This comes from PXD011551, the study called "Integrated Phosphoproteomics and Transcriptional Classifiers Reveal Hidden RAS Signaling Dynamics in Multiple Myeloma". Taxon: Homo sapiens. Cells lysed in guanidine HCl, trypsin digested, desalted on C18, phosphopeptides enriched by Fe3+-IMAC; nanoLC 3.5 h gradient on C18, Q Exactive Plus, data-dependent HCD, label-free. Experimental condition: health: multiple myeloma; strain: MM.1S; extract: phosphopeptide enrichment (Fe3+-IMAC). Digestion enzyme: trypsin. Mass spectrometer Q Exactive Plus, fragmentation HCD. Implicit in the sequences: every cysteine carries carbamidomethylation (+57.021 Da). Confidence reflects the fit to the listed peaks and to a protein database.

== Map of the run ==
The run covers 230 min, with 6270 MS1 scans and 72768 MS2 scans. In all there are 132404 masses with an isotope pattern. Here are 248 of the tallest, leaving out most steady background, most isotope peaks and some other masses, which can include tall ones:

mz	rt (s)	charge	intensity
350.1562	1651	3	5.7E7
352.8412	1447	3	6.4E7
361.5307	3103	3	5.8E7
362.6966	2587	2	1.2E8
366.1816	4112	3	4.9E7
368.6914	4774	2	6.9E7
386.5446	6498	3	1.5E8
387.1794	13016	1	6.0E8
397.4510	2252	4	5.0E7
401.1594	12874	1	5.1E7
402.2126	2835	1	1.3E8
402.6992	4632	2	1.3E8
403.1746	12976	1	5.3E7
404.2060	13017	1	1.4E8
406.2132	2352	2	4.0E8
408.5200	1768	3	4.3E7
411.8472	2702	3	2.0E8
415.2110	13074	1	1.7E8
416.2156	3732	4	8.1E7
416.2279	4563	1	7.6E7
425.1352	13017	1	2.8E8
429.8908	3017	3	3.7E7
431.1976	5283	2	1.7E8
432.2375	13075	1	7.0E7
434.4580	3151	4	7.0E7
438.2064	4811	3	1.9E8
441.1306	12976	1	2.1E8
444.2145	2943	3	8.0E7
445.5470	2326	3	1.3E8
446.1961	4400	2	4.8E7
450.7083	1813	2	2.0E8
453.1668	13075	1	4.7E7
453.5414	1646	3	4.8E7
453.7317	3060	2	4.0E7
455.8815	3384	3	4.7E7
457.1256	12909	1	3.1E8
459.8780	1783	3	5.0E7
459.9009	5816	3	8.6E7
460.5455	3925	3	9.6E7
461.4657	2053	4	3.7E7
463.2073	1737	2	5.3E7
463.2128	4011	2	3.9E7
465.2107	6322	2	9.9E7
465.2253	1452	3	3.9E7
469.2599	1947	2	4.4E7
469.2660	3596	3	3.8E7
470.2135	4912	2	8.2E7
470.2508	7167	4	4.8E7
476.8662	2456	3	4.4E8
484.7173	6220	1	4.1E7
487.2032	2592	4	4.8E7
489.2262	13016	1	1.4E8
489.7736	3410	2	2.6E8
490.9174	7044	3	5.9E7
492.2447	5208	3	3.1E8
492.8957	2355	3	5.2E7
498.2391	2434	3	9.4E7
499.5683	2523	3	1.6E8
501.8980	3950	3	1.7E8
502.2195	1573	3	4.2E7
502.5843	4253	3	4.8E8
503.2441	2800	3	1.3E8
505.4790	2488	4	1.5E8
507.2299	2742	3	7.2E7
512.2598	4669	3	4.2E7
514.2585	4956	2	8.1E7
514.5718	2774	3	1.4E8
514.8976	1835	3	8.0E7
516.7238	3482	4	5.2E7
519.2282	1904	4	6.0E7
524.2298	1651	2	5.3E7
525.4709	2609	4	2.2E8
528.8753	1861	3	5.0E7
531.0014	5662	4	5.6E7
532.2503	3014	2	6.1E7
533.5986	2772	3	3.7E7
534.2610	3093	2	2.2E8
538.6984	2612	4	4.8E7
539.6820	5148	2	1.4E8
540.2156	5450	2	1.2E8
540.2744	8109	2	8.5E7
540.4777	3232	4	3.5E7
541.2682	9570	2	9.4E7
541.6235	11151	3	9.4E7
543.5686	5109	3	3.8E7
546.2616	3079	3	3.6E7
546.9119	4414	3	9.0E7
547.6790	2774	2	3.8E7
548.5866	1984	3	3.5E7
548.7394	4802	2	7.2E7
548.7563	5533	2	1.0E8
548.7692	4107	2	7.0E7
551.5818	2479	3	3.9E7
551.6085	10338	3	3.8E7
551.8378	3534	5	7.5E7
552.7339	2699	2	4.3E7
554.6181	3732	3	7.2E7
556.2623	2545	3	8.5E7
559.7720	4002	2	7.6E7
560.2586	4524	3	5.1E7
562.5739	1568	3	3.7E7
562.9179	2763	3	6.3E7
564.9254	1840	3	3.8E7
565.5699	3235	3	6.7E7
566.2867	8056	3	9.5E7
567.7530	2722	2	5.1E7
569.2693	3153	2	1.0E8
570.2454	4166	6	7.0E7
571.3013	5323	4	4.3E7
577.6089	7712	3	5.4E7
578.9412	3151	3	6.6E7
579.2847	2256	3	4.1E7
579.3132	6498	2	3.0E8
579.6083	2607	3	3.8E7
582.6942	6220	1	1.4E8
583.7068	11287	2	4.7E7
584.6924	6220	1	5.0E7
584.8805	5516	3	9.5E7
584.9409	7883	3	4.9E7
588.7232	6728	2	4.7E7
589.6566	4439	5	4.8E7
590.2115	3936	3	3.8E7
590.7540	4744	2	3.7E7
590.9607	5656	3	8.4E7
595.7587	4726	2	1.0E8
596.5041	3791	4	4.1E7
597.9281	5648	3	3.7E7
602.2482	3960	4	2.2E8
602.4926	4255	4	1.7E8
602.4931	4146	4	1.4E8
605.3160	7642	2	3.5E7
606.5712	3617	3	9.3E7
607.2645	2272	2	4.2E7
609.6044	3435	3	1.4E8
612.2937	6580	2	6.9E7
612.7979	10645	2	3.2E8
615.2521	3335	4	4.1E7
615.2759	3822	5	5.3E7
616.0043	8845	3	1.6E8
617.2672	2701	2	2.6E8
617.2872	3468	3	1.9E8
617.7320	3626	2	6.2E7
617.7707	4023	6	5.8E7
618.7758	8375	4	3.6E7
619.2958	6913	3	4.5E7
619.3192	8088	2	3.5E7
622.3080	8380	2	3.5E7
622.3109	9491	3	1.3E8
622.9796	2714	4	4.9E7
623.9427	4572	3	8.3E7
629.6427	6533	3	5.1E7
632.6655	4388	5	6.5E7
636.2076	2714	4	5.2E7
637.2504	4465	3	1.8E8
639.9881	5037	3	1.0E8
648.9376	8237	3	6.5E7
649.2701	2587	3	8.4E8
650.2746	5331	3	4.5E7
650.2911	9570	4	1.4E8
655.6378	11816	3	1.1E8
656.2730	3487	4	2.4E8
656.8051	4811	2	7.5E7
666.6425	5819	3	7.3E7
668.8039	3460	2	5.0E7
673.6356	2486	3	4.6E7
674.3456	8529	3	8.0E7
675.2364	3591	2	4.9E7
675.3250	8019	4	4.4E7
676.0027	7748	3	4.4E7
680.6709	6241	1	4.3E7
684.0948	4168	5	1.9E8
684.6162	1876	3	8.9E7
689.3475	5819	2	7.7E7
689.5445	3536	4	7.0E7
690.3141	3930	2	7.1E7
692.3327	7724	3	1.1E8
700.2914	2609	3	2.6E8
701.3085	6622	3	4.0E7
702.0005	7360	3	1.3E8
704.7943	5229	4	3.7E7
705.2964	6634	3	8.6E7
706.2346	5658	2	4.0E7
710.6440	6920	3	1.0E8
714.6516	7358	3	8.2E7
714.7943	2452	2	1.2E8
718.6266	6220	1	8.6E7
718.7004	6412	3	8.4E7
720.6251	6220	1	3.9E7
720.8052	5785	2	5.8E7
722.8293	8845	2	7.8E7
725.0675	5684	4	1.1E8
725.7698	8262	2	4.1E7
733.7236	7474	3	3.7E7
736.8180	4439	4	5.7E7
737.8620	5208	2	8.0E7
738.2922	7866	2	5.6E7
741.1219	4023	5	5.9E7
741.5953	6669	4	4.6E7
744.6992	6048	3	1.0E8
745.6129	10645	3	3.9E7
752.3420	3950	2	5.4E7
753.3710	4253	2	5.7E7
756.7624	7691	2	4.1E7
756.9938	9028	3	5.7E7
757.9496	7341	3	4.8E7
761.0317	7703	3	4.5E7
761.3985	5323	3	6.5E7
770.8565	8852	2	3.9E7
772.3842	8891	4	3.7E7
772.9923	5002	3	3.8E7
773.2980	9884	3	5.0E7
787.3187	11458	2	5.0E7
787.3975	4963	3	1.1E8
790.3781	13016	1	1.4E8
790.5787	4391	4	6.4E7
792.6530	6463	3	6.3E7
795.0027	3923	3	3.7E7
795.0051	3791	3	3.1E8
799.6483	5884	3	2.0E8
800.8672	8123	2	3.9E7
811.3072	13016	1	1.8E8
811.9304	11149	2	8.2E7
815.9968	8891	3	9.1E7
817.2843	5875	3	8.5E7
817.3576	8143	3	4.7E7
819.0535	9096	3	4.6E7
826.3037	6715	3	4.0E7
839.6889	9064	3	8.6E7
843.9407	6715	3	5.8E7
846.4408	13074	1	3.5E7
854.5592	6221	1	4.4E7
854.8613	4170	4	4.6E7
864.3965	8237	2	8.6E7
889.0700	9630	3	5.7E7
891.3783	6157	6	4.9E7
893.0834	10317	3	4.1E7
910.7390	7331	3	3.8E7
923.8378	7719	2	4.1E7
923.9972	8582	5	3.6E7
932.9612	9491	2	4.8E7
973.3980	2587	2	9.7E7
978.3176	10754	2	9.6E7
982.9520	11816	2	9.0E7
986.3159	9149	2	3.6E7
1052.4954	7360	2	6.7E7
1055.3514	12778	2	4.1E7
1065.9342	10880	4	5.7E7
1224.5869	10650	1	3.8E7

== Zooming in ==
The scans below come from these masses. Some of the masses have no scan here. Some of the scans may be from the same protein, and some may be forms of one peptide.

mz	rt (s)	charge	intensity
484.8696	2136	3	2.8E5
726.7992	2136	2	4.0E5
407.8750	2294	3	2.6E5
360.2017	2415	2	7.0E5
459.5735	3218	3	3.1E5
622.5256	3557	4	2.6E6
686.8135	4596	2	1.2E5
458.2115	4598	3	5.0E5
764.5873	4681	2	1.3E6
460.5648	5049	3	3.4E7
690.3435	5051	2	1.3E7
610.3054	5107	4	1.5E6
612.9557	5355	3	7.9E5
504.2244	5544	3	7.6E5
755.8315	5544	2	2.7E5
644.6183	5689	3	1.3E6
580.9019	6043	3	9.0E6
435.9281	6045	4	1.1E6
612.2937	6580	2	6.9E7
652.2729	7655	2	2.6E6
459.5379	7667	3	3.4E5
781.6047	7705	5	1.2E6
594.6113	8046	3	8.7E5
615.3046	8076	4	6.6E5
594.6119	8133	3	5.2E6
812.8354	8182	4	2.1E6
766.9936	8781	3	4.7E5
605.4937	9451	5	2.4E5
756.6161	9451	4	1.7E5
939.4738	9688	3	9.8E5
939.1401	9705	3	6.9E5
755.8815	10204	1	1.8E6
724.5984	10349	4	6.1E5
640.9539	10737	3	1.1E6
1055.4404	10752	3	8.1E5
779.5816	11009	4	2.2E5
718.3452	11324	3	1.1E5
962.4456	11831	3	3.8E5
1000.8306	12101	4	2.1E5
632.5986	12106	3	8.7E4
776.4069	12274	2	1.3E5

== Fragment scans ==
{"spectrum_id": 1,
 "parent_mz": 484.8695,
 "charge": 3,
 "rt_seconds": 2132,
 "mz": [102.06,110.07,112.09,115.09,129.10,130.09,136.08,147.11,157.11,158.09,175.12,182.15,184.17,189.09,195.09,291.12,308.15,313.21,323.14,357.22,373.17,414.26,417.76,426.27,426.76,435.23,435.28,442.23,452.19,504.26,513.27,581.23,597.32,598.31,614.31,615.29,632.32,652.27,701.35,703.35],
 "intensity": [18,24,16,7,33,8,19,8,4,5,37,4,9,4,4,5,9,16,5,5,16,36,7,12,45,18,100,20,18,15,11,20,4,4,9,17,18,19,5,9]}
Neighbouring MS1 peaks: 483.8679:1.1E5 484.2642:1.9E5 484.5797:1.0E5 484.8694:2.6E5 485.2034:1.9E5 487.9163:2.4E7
Candidates:
#1 HGQEEAAQS[Phospho]PYR (99%)
Interpreted peaks:
y1	175.12
y3	435.23
b2	195.09
b3	323.14
b4	452.19
b5	581.23
b5 2+	291.12
b6	652.27
y1-H2O	157.11
y1-NH3	158.09
y4-H3PO4	504.26
y5-H3PO4	632.32
y6-H3PO4	703.35
E immonium	102.06
H immonium	110.07
R-NH3 immonium	112.09
Y immonium	136.08

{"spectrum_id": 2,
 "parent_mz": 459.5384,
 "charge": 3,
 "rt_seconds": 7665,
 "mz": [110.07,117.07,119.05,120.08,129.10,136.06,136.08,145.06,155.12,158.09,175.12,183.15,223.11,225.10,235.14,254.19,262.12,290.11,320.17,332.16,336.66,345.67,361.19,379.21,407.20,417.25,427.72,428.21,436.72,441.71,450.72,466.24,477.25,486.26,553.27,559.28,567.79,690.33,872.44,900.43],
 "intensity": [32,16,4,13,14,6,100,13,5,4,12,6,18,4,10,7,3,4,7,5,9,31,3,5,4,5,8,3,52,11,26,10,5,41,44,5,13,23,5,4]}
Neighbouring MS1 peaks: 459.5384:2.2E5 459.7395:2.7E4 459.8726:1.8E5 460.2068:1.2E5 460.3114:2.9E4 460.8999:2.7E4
Candidates:
#1 GSYVS[Phospho]IHSSGFR (99%)
Interpreted peaks:
y1	175.12
y3	379.21
y4	466.24
y5	553.27
y6	690.33
y6 2+	345.67
b2	145.06
y1-NH3	158.09
y6-H2O 2+	336.66
y8-H3PO4	872.44
y8-H3PO4 2+	436.72
y9-H3PO4 2+	486.26
y10-H3PO4 2+	567.79
b3-H2O	290.11
b8-H3PO4 2+	407.20
a2	117.07
internal HS	225.10
H immonium	110.07
F immonium	120.08
Y immonium	136.08

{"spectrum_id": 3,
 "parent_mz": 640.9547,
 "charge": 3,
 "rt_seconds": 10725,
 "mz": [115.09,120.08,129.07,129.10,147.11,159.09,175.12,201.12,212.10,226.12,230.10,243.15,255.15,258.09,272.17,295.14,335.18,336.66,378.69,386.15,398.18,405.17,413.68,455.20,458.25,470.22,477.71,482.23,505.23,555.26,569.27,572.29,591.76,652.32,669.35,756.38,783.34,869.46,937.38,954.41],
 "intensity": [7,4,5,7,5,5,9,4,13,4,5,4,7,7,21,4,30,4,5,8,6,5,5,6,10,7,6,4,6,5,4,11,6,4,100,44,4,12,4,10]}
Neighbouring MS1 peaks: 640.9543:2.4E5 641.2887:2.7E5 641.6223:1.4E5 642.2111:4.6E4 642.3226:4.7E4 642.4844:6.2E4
Candidates:
#1 AGPCSLS[Phospho]QGNLSPNWPR (70%)
#2 AGPCS[Phospho]LSQGNLSPNWPR (30%)
Interpreted peaks under the best match:
y1	175.12
y2	272.17
y3	458.25
y4	572.29
y5	669.35
y5 2+	335.18
y6	756.38
y6 2+	378.69
y7	869.46
b2	129.07
b3	226.12
b4	386.15
y2-NH3	255.15
y5-NH3	652.32
b8-H3PO4	783.34
b10-H3PO4	954.41
internal SL	201.12
internal PN	212.10
internal PC-CO	230.10
internal PC	258.09
W immonium	159.09

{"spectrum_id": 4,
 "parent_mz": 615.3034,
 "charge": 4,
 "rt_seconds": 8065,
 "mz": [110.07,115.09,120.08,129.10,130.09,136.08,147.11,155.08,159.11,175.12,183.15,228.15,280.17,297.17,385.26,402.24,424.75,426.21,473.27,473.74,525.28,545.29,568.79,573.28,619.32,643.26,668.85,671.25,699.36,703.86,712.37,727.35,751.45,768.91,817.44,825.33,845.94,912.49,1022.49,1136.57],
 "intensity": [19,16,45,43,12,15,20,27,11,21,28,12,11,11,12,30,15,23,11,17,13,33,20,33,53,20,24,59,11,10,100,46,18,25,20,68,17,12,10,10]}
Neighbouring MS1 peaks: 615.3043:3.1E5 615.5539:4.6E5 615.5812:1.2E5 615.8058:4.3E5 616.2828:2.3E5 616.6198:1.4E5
Candidates:
#1 RAS[Phospho]EFPGPLSVTSHGRPEAPGTK (99%)
Interpreted peaks:
y1	147.11
y4	402.24
y5	473.27
y7	699.36
y9	912.49
y10 2+	525.28
y11	1136.57
y11 2+	568.79
y12 2+	619.32
y13 2+	668.85
y14 2+	712.37
y15 2+	768.91
y16 2+	817.44
y16 3+	545.29
y17 2+	845.94
b2	228.15
b5	671.25
b7	825.33
y1-H2O	129.10
y1-NH3	130.09
y14-NH3 2+	703.86
b3-H3PO4	297.17
b4-H3PO4	426.21
b5-H3PO4	573.28
b7-H3PO4	727.35
a5	643.26
internal PG	155.08
H immonium	110.07
F immonium	120.08

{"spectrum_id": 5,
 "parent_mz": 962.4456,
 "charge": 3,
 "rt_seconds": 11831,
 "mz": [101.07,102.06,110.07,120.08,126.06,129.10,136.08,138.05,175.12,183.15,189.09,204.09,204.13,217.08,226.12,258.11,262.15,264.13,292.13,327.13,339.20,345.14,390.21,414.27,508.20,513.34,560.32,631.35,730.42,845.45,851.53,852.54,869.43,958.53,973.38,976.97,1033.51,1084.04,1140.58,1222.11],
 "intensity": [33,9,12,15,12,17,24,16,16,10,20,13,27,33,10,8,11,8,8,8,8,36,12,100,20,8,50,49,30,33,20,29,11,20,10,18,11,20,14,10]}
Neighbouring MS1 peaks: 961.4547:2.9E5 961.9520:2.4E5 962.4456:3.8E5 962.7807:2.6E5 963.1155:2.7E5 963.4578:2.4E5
Candidates:
#1 SEQYLTLSGAHDLSES[Phospho]ELDVAGLQSR (50%)
#2 SEQYLTLSGAHDLS[Phospho]ESELDVAGLQSR (45%)
Interpreted peaks under the best match:
y1	175.12
y2	262.15
y3	390.21
y5	560.32
y6	631.35
y7	730.42
y8	845.45
y9	958.53
b2	217.08
b3	345.14
b4	508.20
y16-H3PO4 2+	869.43
y19-H3PO4 2+	976.97
y20-H3PO4 2+	1033.51
y21-H3PO4 2+	1084.04
y22-H3PO4 2+	1140.58
y23-H3PO4 2+	1222.11
b3-H2O	327.13
a2	189.09
internal EQ	258.11
internal QY-CO	264.13
internal QY	292.13
Q immonium	101.07
E immonium	102.06
H immonium	110.07
Y immonium	136.08

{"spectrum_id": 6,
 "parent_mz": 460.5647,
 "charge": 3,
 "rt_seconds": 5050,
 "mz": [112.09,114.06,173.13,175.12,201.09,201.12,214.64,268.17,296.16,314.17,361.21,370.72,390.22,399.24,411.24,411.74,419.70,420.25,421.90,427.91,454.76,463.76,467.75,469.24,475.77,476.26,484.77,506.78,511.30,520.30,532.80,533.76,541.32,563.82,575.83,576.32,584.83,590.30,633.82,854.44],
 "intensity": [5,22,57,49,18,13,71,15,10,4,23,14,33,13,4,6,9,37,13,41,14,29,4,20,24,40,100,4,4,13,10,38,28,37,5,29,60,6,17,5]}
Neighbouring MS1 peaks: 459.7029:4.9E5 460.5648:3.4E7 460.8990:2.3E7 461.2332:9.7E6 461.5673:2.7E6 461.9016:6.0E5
Candidates:
#1 [Acetyl]-ASLEVSRS[Phospho]PRR (95%)
#2 [Acetyl]-ASLEVS[Phospho]RSPRR (5%)
Interpreted peaks under the best match:
y1	175.12
y3 2+	214.64
y6 2+	419.70
y7 2+	469.24
y8 2+	533.76
y9 2+	590.30
y10 2+	633.82
b1	114.06
b2	201.09
b3	314.17
y3-NH3	411.24
y6-H3PO4 2+	370.72
y7-H3PO4 2+	420.25
y8-H3PO4 2+	484.77
y9-H3PO4 2+	541.32
y10-H3PO4 2+	584.83
b3-H2O	296.16
b8-H3PO4	854.44
precursor-H3PO4 3+	427.91
internal SL-CO	173.13
internal SL	201.12
R-NH3 immonium	112.09

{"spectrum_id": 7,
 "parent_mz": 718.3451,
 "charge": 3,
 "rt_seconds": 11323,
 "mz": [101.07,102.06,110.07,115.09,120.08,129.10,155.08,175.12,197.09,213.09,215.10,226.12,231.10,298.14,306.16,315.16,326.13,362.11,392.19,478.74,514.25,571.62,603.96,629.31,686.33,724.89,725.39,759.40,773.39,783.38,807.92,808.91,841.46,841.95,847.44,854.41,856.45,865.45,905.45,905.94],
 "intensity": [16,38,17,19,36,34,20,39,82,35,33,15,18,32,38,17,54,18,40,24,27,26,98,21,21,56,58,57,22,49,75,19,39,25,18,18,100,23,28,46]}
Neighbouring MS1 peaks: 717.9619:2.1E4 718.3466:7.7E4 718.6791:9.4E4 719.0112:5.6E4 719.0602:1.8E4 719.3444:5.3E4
Candidates:
#1 [Acetyl]-ATEPPS[Phospho]PLRVEAPGPPEMR (99%)
Interpreted peaks:
y1	175.12
y2	306.16
y5	629.31
y5 2+	315.16
y6	686.33
y7	783.38
y7 2+	392.19
y8	854.41
y13 2+	724.89
y16 2+	905.45
y16 3+	603.96
b2	215.10
y14-H3PO4 2+	759.40
y15-H3PO4 2+	807.92
y16-H3PO4 2+	856.45
b2-H2O	197.09
b3-H2O	326.13
internal PG	155.08
internal TE-H2O	213.09
internal APG	226.12
internal TE	231.10
internal EAP	298.14
internal PPS[Phospho]	362.11
E immonium	102.06
y13 2+ iso1	725.39

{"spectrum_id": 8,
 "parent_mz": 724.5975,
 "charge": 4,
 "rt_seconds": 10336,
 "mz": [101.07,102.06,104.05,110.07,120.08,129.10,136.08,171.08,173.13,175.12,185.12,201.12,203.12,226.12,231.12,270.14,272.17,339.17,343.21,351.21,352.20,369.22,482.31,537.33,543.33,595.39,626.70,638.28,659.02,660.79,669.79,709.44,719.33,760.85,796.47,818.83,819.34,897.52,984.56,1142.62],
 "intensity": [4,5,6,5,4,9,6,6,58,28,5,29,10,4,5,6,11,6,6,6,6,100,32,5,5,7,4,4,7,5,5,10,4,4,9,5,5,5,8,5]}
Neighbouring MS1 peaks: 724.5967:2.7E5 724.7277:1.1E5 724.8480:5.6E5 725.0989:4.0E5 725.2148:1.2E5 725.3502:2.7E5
Candidates:
#1 TVSS[Phospho]PPTS[Phospho]PRPGSAATVSASTSNIIPPR (25%)
#2 TVS[Phospho]SPPTS[Phospho]PRPGSAATVSASTSNIIPPR (15%)
#3 TVS[Phospho]S[Phospho]PPTSPRPGSAATVSASTSNIIPPR (10%)
#4 TVSS[Phospho]PPTSPRPGS[Phospho]AATVSASTSNIIPPR (5%)
#5 none of these (45%)
Interpreted peaks under the best match:
y1	175.12
y2	272.17
y3	369.22
y3 2+	185.12
y4	482.31
y5	595.39
y6	709.44
y7	796.47
y8	897.52
y9	984.56
y11	1142.62
b2	201.12
y3-H2O	351.21
y3-NH3	352.20
b3-H2O	270.14
b8-H3PO4	819.34
a2	173.13

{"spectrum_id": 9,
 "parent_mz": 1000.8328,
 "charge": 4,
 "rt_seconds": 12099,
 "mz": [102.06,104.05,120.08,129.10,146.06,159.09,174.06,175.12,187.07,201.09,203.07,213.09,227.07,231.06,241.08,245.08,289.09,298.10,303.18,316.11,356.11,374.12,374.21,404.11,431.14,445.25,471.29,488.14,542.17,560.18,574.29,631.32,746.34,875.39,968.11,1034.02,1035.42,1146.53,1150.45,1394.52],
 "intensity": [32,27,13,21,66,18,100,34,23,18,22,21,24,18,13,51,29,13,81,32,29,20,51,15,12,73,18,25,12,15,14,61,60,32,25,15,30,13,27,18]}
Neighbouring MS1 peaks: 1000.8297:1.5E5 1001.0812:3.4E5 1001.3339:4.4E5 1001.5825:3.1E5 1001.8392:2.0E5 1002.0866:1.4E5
Candidates:
#1 [Acetyl]-MDDPDCDS[Phospho]TWEEDEEDAEDAEDEDCEDGEAAGAR (60%)
#2 [Acetyl]-MDDPDCDST[Phospho]WEEDEEDAEDAEDEDCEDGEAAGAR (30%)
Interpreted peaks under the best match:
y1	175.12
y3	303.18
y4	374.21
y5	445.25
y6	574.29
y7	631.32
y8	746.34
y9	875.39
y10	1035.42
y11	1150.45
y13	1394.52
b1	174.06
b2	289.09
b3	404.11
a1	146.06
internal DA	187.07
internal AE	201.09
internal DD-CO	203.07
internal DP	213.09
internal ED-H2O	227.07
internal DD	231.06
internal ED	245.08
internal EDA-H2O	298.10
internal EDA	316.11
internal EED-H2O	356.11
internal EED	374.12
internal DAED	431.14
internal DPDC	488.14
E immonium	102.06
M immonium	104.05
W immonium	159.09

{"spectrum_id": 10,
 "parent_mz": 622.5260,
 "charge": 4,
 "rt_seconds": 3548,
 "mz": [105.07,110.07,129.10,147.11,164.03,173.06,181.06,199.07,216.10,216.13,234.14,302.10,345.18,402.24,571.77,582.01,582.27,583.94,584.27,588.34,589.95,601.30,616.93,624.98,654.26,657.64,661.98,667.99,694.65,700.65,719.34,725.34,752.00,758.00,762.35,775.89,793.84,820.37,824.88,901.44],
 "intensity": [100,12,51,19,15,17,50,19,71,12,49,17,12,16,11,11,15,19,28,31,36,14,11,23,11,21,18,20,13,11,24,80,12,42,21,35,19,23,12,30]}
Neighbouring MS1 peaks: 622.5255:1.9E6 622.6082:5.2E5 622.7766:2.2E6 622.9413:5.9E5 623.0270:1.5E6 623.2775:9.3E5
Candidates:
#1 SQGDEAGGHGEDRPEPLS[Phospho]PKESK (90%)
Interpreted peaks:
y1	147.11
y2	234.14
y5	588.34
y14 2+	824.88
y18 3+	657.64
y19 3+	700.65
y21 3+	758.00
b2	216.10
y1-H2O	129.10
y3-H2O	345.18
y14-H3PO4 2+	775.89
y17-H3PO4 2+	901.44
b2-NH3	199.07
internal GDE	302.10
H immonium	110.07

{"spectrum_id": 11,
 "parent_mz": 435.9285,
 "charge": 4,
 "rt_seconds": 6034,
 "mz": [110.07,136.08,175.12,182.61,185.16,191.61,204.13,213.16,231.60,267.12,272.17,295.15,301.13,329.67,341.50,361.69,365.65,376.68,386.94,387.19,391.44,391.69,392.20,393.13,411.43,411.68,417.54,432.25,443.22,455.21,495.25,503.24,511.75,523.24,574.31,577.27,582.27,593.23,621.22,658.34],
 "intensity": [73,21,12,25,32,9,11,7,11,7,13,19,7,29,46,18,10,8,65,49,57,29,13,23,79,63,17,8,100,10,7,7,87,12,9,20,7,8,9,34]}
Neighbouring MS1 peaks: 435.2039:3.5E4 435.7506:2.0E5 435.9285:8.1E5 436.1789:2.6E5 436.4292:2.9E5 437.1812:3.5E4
Candidates:
#1 S[Phospho]RS[Phospho]PMHYMYRPR (99%)
Interpreted peaks:
y1	175.12
y2	272.17
y5 2+	361.69
y6 2+	443.22
y7 2+	511.75
y7 3+	341.50
y8 2+	577.27
y9 3+	417.54
y4-NH3	574.31
y7-NH3 2+	503.24
b3-H3PO4	393.13
b5-H3PO4	621.22
precursor-H3PO4 4+	411.43
internal HY	301.13
H immonium	110.07
Y immonium	136.08
precursor-H3PO4 4+ iso1	411.68

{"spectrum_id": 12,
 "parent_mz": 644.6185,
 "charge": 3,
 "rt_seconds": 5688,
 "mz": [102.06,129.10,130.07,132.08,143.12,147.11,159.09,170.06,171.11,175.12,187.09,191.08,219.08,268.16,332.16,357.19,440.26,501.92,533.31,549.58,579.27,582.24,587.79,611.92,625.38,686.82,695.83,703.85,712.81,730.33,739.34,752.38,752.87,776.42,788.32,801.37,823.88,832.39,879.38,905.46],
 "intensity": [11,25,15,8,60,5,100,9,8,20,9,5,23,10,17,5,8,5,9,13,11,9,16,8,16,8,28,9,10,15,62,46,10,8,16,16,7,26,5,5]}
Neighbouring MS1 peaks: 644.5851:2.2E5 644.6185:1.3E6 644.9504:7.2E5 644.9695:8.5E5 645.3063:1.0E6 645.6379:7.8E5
Candidates:
#1 GLWSTDS[Phospho]AEEDKETKR (95%)
Interpreted peaks:
y1	175.12
y4	533.31
y6	776.42
y7	905.46
y13 2+	788.32
b2	171.11
b3	357.19
b15 2+	879.38
y10-H3PO4 2+	587.79
y12-H3PO4 2+	695.83
y13-H3PO4 2+	739.34
y14-H3PO4 2+	832.39
a2	143.12
E immonium	102.06
W immonium	159.09

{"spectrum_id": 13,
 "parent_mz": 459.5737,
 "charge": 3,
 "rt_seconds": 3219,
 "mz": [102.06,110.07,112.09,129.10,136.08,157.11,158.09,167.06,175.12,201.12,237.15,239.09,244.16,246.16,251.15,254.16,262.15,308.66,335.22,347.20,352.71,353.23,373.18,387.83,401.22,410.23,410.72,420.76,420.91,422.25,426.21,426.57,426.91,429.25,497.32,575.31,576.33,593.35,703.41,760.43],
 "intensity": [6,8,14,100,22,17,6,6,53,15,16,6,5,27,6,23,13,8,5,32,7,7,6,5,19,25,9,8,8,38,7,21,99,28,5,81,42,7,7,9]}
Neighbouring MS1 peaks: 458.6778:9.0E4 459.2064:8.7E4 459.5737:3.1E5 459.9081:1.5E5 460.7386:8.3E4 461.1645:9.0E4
Candidates:
#1 RPVS[Phospho]PGKDITAR (99%)
Interpreted peaks:
y1	175.12
y2	246.16
y3	347.20
y5	575.31
y6	703.41
y7	760.43
y8 2+	429.25
b2	254.16
b3	353.23
y1-H2O	157.11
y1-NH3	158.09
b3-H2O	335.22
b4-H3PO4	422.25
b6-H3PO4	576.33
b7-H3PO4 2+	352.71
b8-H3PO4 2+	410.23
precursor-H3PO4 3+	426.91
R-NH3 immonium	112.09

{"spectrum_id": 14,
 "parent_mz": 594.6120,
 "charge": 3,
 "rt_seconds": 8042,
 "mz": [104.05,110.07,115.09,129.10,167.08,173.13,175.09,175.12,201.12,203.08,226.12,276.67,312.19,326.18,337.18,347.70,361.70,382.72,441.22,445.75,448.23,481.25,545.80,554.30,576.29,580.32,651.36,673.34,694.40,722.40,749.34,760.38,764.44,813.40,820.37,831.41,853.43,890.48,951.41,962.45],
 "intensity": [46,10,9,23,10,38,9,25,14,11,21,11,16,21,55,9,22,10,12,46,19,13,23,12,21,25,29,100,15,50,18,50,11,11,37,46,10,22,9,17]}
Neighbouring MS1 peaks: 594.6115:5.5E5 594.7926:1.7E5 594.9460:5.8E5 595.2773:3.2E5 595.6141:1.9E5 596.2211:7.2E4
Candidates:
#1 ARS[Phospho]PSVAAMASPQLCR (75%)
#2 ARSPS[Phospho]VAAMASPQLCR (25%)
Interpreted peaks under the best match:
y1	175.12
y3	448.23
y4	576.29
y5	673.34
y5 2+	337.18
y6	760.38
y7	831.41
y8	962.45
b7	749.34
b8	820.37
b9	951.41
y7-H2O	813.40
b5-H3PO4	481.25
b6-H3PO4	580.32
b7-H3PO4	651.36
b7-H3PO4 2+	326.18
b8-H3PO4	722.40
b8-H3PO4 2+	361.70
b9-H3PO4	853.43
internal AM-CO	175.09
internal AM	203.08
internal PQ	226.12
M immonium	104.05

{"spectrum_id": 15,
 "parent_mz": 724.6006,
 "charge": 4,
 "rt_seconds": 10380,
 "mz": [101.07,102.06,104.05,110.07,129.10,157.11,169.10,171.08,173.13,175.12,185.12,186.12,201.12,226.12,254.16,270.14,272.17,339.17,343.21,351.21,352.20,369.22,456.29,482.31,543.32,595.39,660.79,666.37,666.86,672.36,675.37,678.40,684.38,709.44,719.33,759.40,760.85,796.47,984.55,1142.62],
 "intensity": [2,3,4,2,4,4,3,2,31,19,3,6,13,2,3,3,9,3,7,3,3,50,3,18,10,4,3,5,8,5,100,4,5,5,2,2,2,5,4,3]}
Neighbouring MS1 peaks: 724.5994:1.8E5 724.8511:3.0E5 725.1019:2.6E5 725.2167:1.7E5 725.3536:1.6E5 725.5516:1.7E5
Candidates:
#1 TVSS[Phospho]PPTS[Phospho]PRPGSAATVSASTSNIIPPR (25%)
#2 TVSS[Phospho]PPTSPRPGS[Phospho]AATVSASTSNIIPPR (10%)
#3 TVS[Phospho]SPPTS[Phospho]PRPGSAATVSASTSNIIPPR (10%)
#4 TVS[Phospho]S[Phospho]PPTSPRPGSAATVSASTSNIIPPR (10%)
#5 none of these (45%)
Interpreted peaks under the best match:
y1	175.12
y2	272.17
y3	369.22
y3 2+	185.12
y4	482.31
y5	595.39
y6	709.44
y7	796.47
y9	984.55
y11	1142.62
b2	201.12
y1-H2O	157.11
y2-H2O	254.16
y3-H2O	351.21
y3-NH3	352.20
b3-H2O	270.14
a2	173.13

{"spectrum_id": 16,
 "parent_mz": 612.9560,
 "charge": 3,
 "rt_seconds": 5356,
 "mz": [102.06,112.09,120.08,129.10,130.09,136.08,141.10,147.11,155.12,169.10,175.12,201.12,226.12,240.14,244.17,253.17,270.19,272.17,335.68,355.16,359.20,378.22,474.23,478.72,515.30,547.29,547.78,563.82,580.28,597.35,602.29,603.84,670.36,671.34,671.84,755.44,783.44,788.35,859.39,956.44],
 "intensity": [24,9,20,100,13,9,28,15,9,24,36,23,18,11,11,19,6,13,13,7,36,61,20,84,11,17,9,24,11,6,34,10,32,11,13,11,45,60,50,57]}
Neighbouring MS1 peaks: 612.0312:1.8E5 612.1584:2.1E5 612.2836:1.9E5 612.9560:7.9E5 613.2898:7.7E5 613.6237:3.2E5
Candidates:
#1 KLSS[Phospho]ANSLPAGEQDSPR (40%)
#2 KLS[Phospho]SANSLPAGEQDSPR (35%)
#3 KLSSANS[Phospho]LPAGEQDSPR (20%)
Interpreted peaks under the best match:
y1	175.12
y2	272.17
y3	359.20
y4	474.23
y5	602.29
y7	788.35
y8	859.39
y9	956.44
y9 2+	478.72
b7-H3PO4 2+	335.68
b8-H3PO4	783.44
internal PA-CO	141.10
internal PA	169.10
internal LS	201.12
internal PAG	226.12
internal PAGE	355.16
E immonium	102.06
R-NH3 immonium	112.09

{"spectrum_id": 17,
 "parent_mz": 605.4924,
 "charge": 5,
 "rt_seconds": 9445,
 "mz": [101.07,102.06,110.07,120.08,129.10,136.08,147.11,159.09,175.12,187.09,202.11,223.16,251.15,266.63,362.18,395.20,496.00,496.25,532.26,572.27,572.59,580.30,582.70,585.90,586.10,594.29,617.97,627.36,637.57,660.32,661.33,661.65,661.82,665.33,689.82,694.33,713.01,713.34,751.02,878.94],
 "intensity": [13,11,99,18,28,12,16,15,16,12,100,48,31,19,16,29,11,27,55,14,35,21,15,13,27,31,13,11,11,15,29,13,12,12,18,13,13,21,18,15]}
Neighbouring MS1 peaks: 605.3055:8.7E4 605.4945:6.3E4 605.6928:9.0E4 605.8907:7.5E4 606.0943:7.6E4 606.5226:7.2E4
Candidates:
#1 HIEPELAGRDS[Phospho]PIRAEMPGNLQHYGR (90%)
Interpreted peaks:
y1	175.12
y3	395.20
y4	532.26
y4 2+	266.63
y5	660.32
y15 3+	580.30
b2	251.15
b16 3+	617.97
b19 3+	713.01
b20 3+	751.02
b3-H2O	362.18
b11-H3PO4 2+	594.29
a2	223.16
precursor-H3PO4 5+	585.90
Q immonium	101.07
E immonium	102.06
H immonium	110.07
Y immonium	136.08
precursor-H3PO4 5+ iso1	586.10
b19 3+ iso1	713.34

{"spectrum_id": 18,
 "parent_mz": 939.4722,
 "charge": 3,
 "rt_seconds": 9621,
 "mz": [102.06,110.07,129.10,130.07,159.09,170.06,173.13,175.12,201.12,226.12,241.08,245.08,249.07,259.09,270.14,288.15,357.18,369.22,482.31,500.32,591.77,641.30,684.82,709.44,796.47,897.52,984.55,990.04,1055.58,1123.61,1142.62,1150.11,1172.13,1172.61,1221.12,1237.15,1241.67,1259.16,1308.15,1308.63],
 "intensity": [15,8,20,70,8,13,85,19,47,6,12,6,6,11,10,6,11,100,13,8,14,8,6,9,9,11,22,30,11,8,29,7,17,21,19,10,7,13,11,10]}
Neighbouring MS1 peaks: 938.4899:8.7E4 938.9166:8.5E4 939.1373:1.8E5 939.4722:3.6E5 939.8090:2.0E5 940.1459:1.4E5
Candidates:
#1 TVSSPPTS[Phospho]PRPGSAATVSASTSNIIPPR via the M+1 peak (90%)
#2 TVSSPPT[Phospho]SPRPGSAATVSASTSNIIPPR via the M+1 peak (5%)
Interpreted peaks under the best match:
y1	175.12
y3	369.22
y4	482.31
y6	709.44
y7	796.47
y9	984.55
y10	1055.58
y11	1142.62
y20 2+	990.04
y24 2+	1221.12
y26 2+	1308.15
b2	201.12
b3	288.15
y23-H3PO4 2+	1123.61
y24-H3PO4 2+	1172.13
y26-H3PO4 2+	1259.16
b3-H2O	270.14
b4-H2O	357.18
a2	173.13

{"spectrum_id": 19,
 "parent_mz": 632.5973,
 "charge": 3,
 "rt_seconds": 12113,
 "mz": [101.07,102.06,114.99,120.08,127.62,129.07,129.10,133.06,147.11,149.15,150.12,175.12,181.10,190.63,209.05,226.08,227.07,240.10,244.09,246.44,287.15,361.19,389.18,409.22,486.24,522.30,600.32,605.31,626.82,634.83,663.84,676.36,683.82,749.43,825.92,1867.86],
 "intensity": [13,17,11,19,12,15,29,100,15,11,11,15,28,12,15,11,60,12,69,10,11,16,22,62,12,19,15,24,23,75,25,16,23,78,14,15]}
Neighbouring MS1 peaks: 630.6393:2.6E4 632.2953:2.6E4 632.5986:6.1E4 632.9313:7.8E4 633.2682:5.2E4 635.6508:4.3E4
Candidates:
#1 DQSTS[Phospho]MS[Phospho]HINLLFSR (90%)
Interpreted peaks:
y1	175.12
y3	409.22
y4	522.30
y6	749.43
b2	244.09
y10-H3PO4 2+	600.32
y11-H3PO4 2+	683.82
b2-H2O	226.08
b2-NH3	227.07
Q immonium	101.07
F immonium	120.08

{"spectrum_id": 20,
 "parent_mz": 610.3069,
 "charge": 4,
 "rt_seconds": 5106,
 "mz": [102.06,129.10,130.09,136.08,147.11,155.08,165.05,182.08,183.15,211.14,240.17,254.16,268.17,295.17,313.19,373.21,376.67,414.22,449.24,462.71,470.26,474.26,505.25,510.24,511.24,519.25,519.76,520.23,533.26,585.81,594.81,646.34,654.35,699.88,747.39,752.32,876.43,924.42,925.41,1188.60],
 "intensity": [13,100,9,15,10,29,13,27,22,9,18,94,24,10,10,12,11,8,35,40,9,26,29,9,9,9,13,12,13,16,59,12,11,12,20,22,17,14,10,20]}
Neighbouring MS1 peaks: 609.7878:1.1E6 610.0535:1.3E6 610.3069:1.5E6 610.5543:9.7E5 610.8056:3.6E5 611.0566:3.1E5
Candidates: unassigned

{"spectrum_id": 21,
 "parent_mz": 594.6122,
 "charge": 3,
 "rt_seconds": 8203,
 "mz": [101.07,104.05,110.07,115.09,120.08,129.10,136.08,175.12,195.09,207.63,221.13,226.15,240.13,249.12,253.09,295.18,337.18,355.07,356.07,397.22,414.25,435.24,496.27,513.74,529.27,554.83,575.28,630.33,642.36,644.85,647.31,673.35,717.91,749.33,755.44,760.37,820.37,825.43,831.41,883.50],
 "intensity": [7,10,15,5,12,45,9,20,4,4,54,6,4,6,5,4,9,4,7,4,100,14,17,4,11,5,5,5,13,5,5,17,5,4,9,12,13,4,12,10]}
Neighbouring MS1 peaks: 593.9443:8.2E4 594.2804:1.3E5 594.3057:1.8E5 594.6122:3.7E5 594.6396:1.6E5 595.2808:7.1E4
Candidates:
#1 ARS[Phospho]PSVAAMASPQLCR (65%)
#2 ARSPS[Phospho]VAAMASPQLCR (25%)
Interpreted peaks under the best match:
y1	175.12
y5	673.35
y5 2+	337.18
y6	760.37
y7	831.41
b7	749.33
b8	820.37
Q immonium	101.07
M immonium	104.05

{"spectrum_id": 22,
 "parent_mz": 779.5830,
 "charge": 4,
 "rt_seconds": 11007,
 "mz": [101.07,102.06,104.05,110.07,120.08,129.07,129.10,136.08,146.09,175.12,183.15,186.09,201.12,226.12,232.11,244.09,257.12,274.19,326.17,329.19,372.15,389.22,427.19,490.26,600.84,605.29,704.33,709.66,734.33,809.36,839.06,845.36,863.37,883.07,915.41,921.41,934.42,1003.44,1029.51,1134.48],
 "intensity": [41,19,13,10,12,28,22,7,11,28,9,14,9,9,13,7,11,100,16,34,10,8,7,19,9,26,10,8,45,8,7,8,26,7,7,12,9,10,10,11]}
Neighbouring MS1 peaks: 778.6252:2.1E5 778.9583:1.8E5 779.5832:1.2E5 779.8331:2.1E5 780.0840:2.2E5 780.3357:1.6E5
Candidates:
#1 AGQDMGLEHGFEKPLDSAMS[Phospho]AEEDTDVR (90%)
#2 AGQDMGLEHGFEKPLDS[Phospho]AMSAEEDTDVR (5%)
Interpreted peaks under the best match:
y1	175.12
y2	274.19
y3	389.22
y4	490.26
y5	605.29
y6	734.33
y7	863.37
y8	934.42
b2	129.07
b3	257.12
b4	372.15
y7-H2O	845.36
y9-H3PO4	1003.44
y10-H3PO4	1134.48
y15-H3PO4 2+	809.36
a2	101.07
internal GQ	186.09
internal QD	244.09
internal PLD	326.17
E immonium	102.06
M immonium	104.05
H immonium	110.07
F immonium	120.08

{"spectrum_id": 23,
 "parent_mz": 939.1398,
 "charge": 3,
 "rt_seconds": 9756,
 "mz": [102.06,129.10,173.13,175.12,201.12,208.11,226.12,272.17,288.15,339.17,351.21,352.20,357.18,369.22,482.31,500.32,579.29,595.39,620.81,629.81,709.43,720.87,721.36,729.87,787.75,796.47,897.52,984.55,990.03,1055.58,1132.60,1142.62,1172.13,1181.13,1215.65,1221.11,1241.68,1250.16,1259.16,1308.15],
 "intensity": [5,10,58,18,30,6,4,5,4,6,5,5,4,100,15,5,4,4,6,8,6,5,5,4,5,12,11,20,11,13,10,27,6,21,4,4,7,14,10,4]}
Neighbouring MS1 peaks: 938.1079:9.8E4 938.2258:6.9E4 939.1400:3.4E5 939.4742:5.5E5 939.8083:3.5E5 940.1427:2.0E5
Candidates:
#1 TVSS[Phospho]PPTSPRPGSAATVSASTSNIIPPR (90%)
Interpreted peaks:
y1	175.12
y2	272.17
y3	369.22
y4	482.31
y5	595.39
y6	709.43
y7	796.47
y8	897.52
y9	984.55
y10	1055.58
y11	1142.62
y12	1241.68
y20 2+	990.03
y23 2+	1132.60
y24 2+	1181.13
y26 2+	1308.15
b2	201.12
b3	288.15
y3-H2O	351.21
y3-NH3	352.20
y24-H2O 2+	1172.13
y25-H3PO4 2+	1215.65
y26-H3PO4 2+	1259.16
b4-H3PO4	357.18
a2	173.13

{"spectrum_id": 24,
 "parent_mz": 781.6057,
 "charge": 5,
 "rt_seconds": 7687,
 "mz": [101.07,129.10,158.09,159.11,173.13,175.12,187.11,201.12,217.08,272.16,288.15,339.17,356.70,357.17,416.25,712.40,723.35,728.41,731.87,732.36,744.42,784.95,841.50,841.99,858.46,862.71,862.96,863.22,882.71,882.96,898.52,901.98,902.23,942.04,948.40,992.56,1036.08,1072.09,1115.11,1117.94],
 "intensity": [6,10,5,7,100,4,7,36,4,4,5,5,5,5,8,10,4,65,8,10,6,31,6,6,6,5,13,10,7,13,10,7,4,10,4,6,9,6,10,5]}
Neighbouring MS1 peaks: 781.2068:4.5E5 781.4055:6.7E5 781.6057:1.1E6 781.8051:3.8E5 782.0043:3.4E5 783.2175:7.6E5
Candidates:
#1 TVSS[Phospho]PPTSPRPGSAATVSASTSNIIPPRHQKPAGAPATK via the M+2 peak (40%)
#2 TVSSPPTS[Phospho]PRPGSAATVSASTSNIIPPRHQKPAGAPATK via the M+2 peak (30%)
#3 TVSSPPTSPRPGS[Phospho]AATVSASTSNIIPPRHQKPAGAPATK via the M+2 peak (5%)
#4 none of these (25%)
Interpreted peaks under the best match:
y4	416.25
y8	712.40
y8 2+	356.70
y14 2+	728.41
y15 2+	784.95
y16 2+	841.50
y17 2+	898.52
y18 2+	942.04
y19 2+	992.56
y20 2+	1036.08
y22 2+	1115.11
b2	201.12
b3	288.15
y1-H2O	129.10
b4-H3PO4	357.17
a2	173.13
internal VS-CO	159.11
internal VS	187.11
internal PPRHQK	744.42
Q immonium	101.07

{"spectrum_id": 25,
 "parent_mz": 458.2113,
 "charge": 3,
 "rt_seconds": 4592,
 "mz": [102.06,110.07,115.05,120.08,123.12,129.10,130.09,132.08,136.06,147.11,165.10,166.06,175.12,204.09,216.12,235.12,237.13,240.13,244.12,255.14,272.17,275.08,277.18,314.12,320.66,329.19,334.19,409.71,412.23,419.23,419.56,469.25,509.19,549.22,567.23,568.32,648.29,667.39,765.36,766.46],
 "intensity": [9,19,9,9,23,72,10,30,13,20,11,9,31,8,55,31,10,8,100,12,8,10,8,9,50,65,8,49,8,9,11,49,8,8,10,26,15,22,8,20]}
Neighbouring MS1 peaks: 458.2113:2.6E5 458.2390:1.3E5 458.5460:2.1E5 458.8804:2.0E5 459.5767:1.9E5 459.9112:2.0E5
Candidates:
#1 NCPHVVVGT[Phospho]PGR (99%)
Interpreted peaks:
y1	175.12
y3	329.19
y3 2+	165.10
y5	567.23
y7	765.36
b2	275.08
b4	509.19
y4-H3PO4	412.23
y5-H3PO4	469.25
y5-H2O	549.22
y6-H3PO4	568.32
y6-H2O	648.29
y7-H3PO4	667.39
y8-H3PO4	766.46
internal PHV	334.19
H immonium	110.07

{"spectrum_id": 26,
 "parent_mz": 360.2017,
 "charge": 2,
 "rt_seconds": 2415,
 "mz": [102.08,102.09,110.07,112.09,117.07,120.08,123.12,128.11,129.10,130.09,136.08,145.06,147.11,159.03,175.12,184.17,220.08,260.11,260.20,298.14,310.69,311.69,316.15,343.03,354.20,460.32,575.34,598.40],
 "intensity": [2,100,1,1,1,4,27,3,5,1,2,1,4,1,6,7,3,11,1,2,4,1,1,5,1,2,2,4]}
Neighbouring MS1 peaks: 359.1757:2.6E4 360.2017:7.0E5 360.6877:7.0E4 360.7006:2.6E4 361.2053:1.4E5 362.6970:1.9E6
Candidates:
#1 GSDSLIK (85%)
#2 none of these (15%)
Interpreted peaks:
y1	147.11
y2	260.20
y4	460.32
y5	575.34
b2	145.06
y1-H2O	129.10
y1-NH3	130.09
a2	117.07

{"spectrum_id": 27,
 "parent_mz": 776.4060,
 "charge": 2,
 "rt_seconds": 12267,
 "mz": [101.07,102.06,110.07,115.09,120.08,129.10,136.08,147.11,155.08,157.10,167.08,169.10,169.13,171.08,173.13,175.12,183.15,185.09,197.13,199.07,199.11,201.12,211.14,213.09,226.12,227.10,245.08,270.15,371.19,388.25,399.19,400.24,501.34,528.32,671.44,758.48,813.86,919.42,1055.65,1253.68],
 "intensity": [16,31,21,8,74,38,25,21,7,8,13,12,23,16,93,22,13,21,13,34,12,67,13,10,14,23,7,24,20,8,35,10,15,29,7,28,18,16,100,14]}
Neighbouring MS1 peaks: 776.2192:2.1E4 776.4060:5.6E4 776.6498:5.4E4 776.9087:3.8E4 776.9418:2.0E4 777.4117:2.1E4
Candidates:
#1 TVS[Phospho]EPSLSGLLQIK (95%)
Interpreted peaks:
y1	147.11
y3	388.25
y4	501.34
y6	671.44
y7	758.48
y10	1055.65
y10 2+	528.32
b2	201.12
y1-H2O	129.10
b3-H3PO4	270.15
b4-H3PO4	399.19
a2	173.13
internal PS-CO	157.10
internal PS-H2O	167.08
internal PS	185.09
internal EP-CO	199.11
internal EP	227.10
Q immonium	101.07
E immonium	102.06

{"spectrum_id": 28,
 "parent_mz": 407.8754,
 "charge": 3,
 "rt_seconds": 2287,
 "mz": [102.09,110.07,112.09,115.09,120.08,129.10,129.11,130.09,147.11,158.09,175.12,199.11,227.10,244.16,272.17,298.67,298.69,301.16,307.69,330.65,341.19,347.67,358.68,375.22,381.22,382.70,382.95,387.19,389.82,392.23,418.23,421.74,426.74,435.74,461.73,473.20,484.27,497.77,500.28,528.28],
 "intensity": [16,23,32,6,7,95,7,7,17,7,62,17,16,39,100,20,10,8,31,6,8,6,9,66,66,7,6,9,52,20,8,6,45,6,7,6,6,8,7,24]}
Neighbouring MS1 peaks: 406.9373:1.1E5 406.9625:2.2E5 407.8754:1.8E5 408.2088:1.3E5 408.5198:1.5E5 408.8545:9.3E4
Candidates:
#1 RELEVRS[Phospho]PR (99%)
Interpreted peaks:
y1	175.12
y2	272.17
y5 2+	347.67
b4	528.28
b6 2+	392.23
y1-NH3	158.09
y3-H3PO4	341.19
y8-H3PO4 2+	484.27
b7-H3PO4 2+	426.74
a1	129.11
precursor-H3PO4 3+	375.22
R-NH3 immonium	112.09

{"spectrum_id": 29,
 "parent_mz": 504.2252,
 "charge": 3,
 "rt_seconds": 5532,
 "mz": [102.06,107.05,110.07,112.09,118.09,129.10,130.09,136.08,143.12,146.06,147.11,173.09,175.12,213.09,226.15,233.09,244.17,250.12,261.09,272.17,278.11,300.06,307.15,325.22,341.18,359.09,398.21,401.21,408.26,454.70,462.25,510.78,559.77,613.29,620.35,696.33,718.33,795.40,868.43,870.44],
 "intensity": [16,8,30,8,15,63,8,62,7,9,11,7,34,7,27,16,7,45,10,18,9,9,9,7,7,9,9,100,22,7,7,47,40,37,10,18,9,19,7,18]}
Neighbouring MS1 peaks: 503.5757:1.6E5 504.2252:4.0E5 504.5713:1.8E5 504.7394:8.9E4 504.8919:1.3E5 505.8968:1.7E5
Candidates:
#1 NYDPKVT[Phospho]PDPER (99%)
Interpreted peaks:
y1	175.12
y3	401.21
y5	613.29
y5 2+	307.15
y9 2+	559.77
b2	278.11
y6-H3PO4	696.33
y7-H3PO4	795.40
y7-H3PO4 2+	398.21
y8-H3PO4 2+	462.25
y9-H3PO4 2+	510.78
b2-NH3	261.09
a2	250.12
internal DP	213.09
internal PK	226.15
internal PKV	325.22
internal DPK	341.18
E immonium	102.06
R-NH3 immonium	112.09
Y immonium	136.08

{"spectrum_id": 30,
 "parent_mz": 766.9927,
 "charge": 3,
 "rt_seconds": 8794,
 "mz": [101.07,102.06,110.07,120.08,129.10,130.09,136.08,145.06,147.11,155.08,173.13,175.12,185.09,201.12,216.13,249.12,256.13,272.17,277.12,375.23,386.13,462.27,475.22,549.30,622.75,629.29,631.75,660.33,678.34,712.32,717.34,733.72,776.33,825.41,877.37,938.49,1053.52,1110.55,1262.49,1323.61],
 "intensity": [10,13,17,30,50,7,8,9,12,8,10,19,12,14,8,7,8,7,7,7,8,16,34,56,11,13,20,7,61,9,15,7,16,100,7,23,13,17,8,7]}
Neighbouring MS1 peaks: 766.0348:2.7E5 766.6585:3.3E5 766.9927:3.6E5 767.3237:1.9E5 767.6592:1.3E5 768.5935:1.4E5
Candidates:
#1 SGSKDPGM[Oxidation]TGS[Phospho]SGDIFESSSLR via the M+1 peak (55%)
#2 SGSKDPGM[Oxidation]TGSS[Phospho]GDIFESSSLR via the M+1 peak (45%)
Interpreted peaks under the best match:
y1	175.12
y3	375.23
y4	462.27
y5	549.30
y6	678.34
y7	825.41
y8	938.49
y9	1053.52
y10	1110.55
b2	145.06
b5	475.22
b7	629.29
b8	776.33
b9	877.37
y6-H2O	660.33
y13-H3PO4	1323.61
b8-CH4SO	712.32
b14-H3PO4	1262.49
b14-H3PO4 2+	631.75
internal PG	155.08
internal SL-CO	173.13
internal SL	201.12
internal SK	216.13
internal FE-CO	249.12
internal FE	277.12
E immonium	102.06
F immonium	120.08

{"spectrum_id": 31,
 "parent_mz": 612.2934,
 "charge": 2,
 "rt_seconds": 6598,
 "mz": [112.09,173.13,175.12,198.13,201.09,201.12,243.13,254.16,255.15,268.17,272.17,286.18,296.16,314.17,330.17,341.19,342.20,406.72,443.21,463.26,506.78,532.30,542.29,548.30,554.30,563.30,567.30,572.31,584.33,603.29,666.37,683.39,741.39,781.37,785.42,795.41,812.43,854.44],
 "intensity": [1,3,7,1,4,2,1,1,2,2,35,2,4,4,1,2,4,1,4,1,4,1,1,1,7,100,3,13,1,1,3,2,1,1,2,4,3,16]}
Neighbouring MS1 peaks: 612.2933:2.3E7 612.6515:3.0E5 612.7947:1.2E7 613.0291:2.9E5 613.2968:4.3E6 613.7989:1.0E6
Relative to scan 6, the neutral mass is about 156.10 Da lighter. Recurring here: scan 6's b2, b3 and y1.
Candidates:
#1 [Acetyl]-ASLEVSRS[Phospho]PR (99%)
Interpreted peaks:
y1	175.12
y2	272.17
y6	781.37
b2	201.09
b3	314.17
b4	443.21
b5	542.29
b7	785.42
y2-H2O	254.16
y2-NH3	255.15
y3-H3PO4	341.19
y5-H3PO4	584.33
y6-H3PO4	683.39
y6-H3PO4 2+	342.20
y7-H3PO4	812.43
y7-H3PO4 2+	406.72
y8-H3PO4 2+	463.26
y9-H3PO4 2+	506.78
b3-H2O	296.16
b8-H3PO4	854.44
a3	286.18
precursor-H3PO4 2+	563.30
precursor-H2O 2+	603.29
internal SL-CO	173.13
internal SL	201.12
internal LE	243.13
internal SLE	330.17
R-NH3 immonium	112.09

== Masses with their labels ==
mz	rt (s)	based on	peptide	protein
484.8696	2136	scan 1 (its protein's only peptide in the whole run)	HGQEEAAQS[Phospho]PYR	FBXO6 (rests on one peptide)
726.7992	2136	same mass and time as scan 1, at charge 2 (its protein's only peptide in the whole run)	HGQEEAAQS[Phospho]PYR	FBXO6 (rests on one peptide)
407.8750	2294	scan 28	RELEVRS[Phospho]PR	DPM1
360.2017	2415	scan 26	GSDSLIK	PHB2 (or a close relative)
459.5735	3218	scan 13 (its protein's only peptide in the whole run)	RPVS[Phospho]PGKDITAR	HIVEP2 (rests on one peptide)
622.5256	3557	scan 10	SQGDEAGGHGEDRPEPLS[Phospho]PKESK	OGFR
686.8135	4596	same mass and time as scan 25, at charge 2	NCPHVVVGT[Phospho]PGR	DDX39A
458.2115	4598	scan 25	NCPHVVVGT[Phospho]PGR	DDX39A
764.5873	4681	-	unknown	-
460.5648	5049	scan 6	[Acetyl]-ASLEVSRS[Phospho]PRR (site uncertain)	DPM1
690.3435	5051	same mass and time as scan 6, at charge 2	[Acetyl]-ASLEVSRS[Phospho]PRR (site uncertain)	DPM1
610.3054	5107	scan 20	unknown	-
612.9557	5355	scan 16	KLSS[Phospho]ANSLPAGEQDSPR (site uncertain)	ARHGAP6
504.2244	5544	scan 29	NYDPKVT[Phospho]PDPER	SRP72
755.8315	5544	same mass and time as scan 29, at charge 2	NYDPKVT[Phospho]PDPER	SRP72
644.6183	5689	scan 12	GLWSTDS[Phospho]AEEDKETKR	MPHOSPH8
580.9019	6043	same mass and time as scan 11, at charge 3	S[Phospho]RS[Phospho]PMHYMYRPR	ZNF638
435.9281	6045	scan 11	S[Phospho]RS[Phospho]PMHYMYRPR	ZNF638
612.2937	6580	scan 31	[Acetyl]-ASLEVSRS[Phospho]PR	DPM1
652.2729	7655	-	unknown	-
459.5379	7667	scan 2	GSYVS[Phospho]IHSSGFR	DDX39A (or a close relative)
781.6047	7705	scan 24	TVSS[Phospho]PPTSPRPGSAATVSASTSNIIPPRHQKPAGAPATK via the M+2 peak (only a guess)	SRP72, if the peptide is right
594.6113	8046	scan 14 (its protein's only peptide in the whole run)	ARS[Phospho]PSVAAMASPQLCR (site uncertain)	MPST (rests on one peptide)
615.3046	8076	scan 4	RAS[Phospho]EFPGPLSVTSHGRPEAPGTK	FAM171A1
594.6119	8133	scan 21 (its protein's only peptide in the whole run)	ARS[Phospho]PSVAAMASPQLCR (site uncertain)	MPST (rests on one peptide)
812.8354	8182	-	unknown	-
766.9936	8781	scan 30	SGSKDPGM[Oxidation]TGS[Phospho]SGDIFESSSLR via the M+1 peak (site uncertain)	ARHGAP6
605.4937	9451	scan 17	HIEPELAGRDS[Phospho]PIRAEMPGNLQHYGR	CCZ1
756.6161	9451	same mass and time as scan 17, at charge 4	HIEPELAGRDS[Phospho]PIRAEMPGNLQHYGR	CCZ1
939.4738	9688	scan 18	TVSSPPTS[Phospho]PRPGSAATVSASTSNIIPPR via the M+1 peak (site uncertain)	SRP72
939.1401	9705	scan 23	TVSS[Phospho]PPTSPRPGSAATVSASTSNIIPPR	SRP72
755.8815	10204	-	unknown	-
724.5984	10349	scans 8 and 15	TVSS[Phospho]PPTS[Phospho]PRPGSAATVSASTSNIIPPR (only a guess)	SRP72, if the peptide is right
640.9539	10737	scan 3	AGPCSLS[Phospho]QGNLSPNWPR (site uncertain)	ARHGAP6
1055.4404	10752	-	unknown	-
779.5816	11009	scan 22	AGQDMGLEHGFEKPLDSAMS[Phospho]AEEDTDVR (site uncertain)	MPHOSPH8
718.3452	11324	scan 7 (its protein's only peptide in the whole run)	[Acetyl]-ATEPPS[Phospho]PLRVEAPGPPEMR	IPMK (rests on one peptide)
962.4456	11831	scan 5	SEQYLTLSGAHDLSES[Phospho]ELDVAGLQSR (site uncertain)	ARHGAP6
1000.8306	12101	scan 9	[Acetyl]-MDDPDCDS[Phospho]TWEEDEEDAEDAEDEDCEDGEAAGAR (site uncertain)	OGFR
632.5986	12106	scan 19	DQSTS[Phospho]MS[Phospho]HINLLFSR	FAM171A1
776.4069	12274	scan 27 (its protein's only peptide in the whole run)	TVS[Phospho]EPSLSGLLQIK	TET2 (rests on one peptide)

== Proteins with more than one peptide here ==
- Scans 2 and 25: 2 peptides of ATP-dependent RNA helicase DDX39A (DDX39A, O00148). These scans cover residues 36-47 and 163-174 of its 427 residues. 1 of the peptides could also come from a close relative.
- Scans 3, 5, 16 and 30: 4 peptides of Rho GTPase-activating protein 6 (ARHGAP6, O43182). These scans cover residues 744-782, 837-862 and 925-941 of its 974 residues.
- Scans 4 and 19: 2 peptides of Protein FAM171A1 (FAM171A1, Q5VUB5). These scans cover residues 354-391 of its 890 residues.
- Scans 6, 28 and 31: 3 peptides of Dolichol-phosphate mannosyltransferase subunit 1 (DPM1, O60762). These scans cover residues 2-12 and 15-23 of its 260 residues.
- Scans 9 and 10: 2 peptides of Opioid growth factor receptor (OGFR, Q9NZT2). These scans cover residues 1-34 and 361-383 of its 677 residues.
- Scans 12 and 22: 2 peptides of M-phase phosphoprotein 8 (MPHOSPH8, Q99549). These scans cover residues 300-327 and 397-412 of its 860 residues.
- Scans 18, 23 and 29: 2 peptides of Signal recognition particle subunit SRP72 (SRP72, O76094). These scans cover residues 565-576 and 618-645 of its 671 residues. Scans 8, 15 and 24 may belong here too.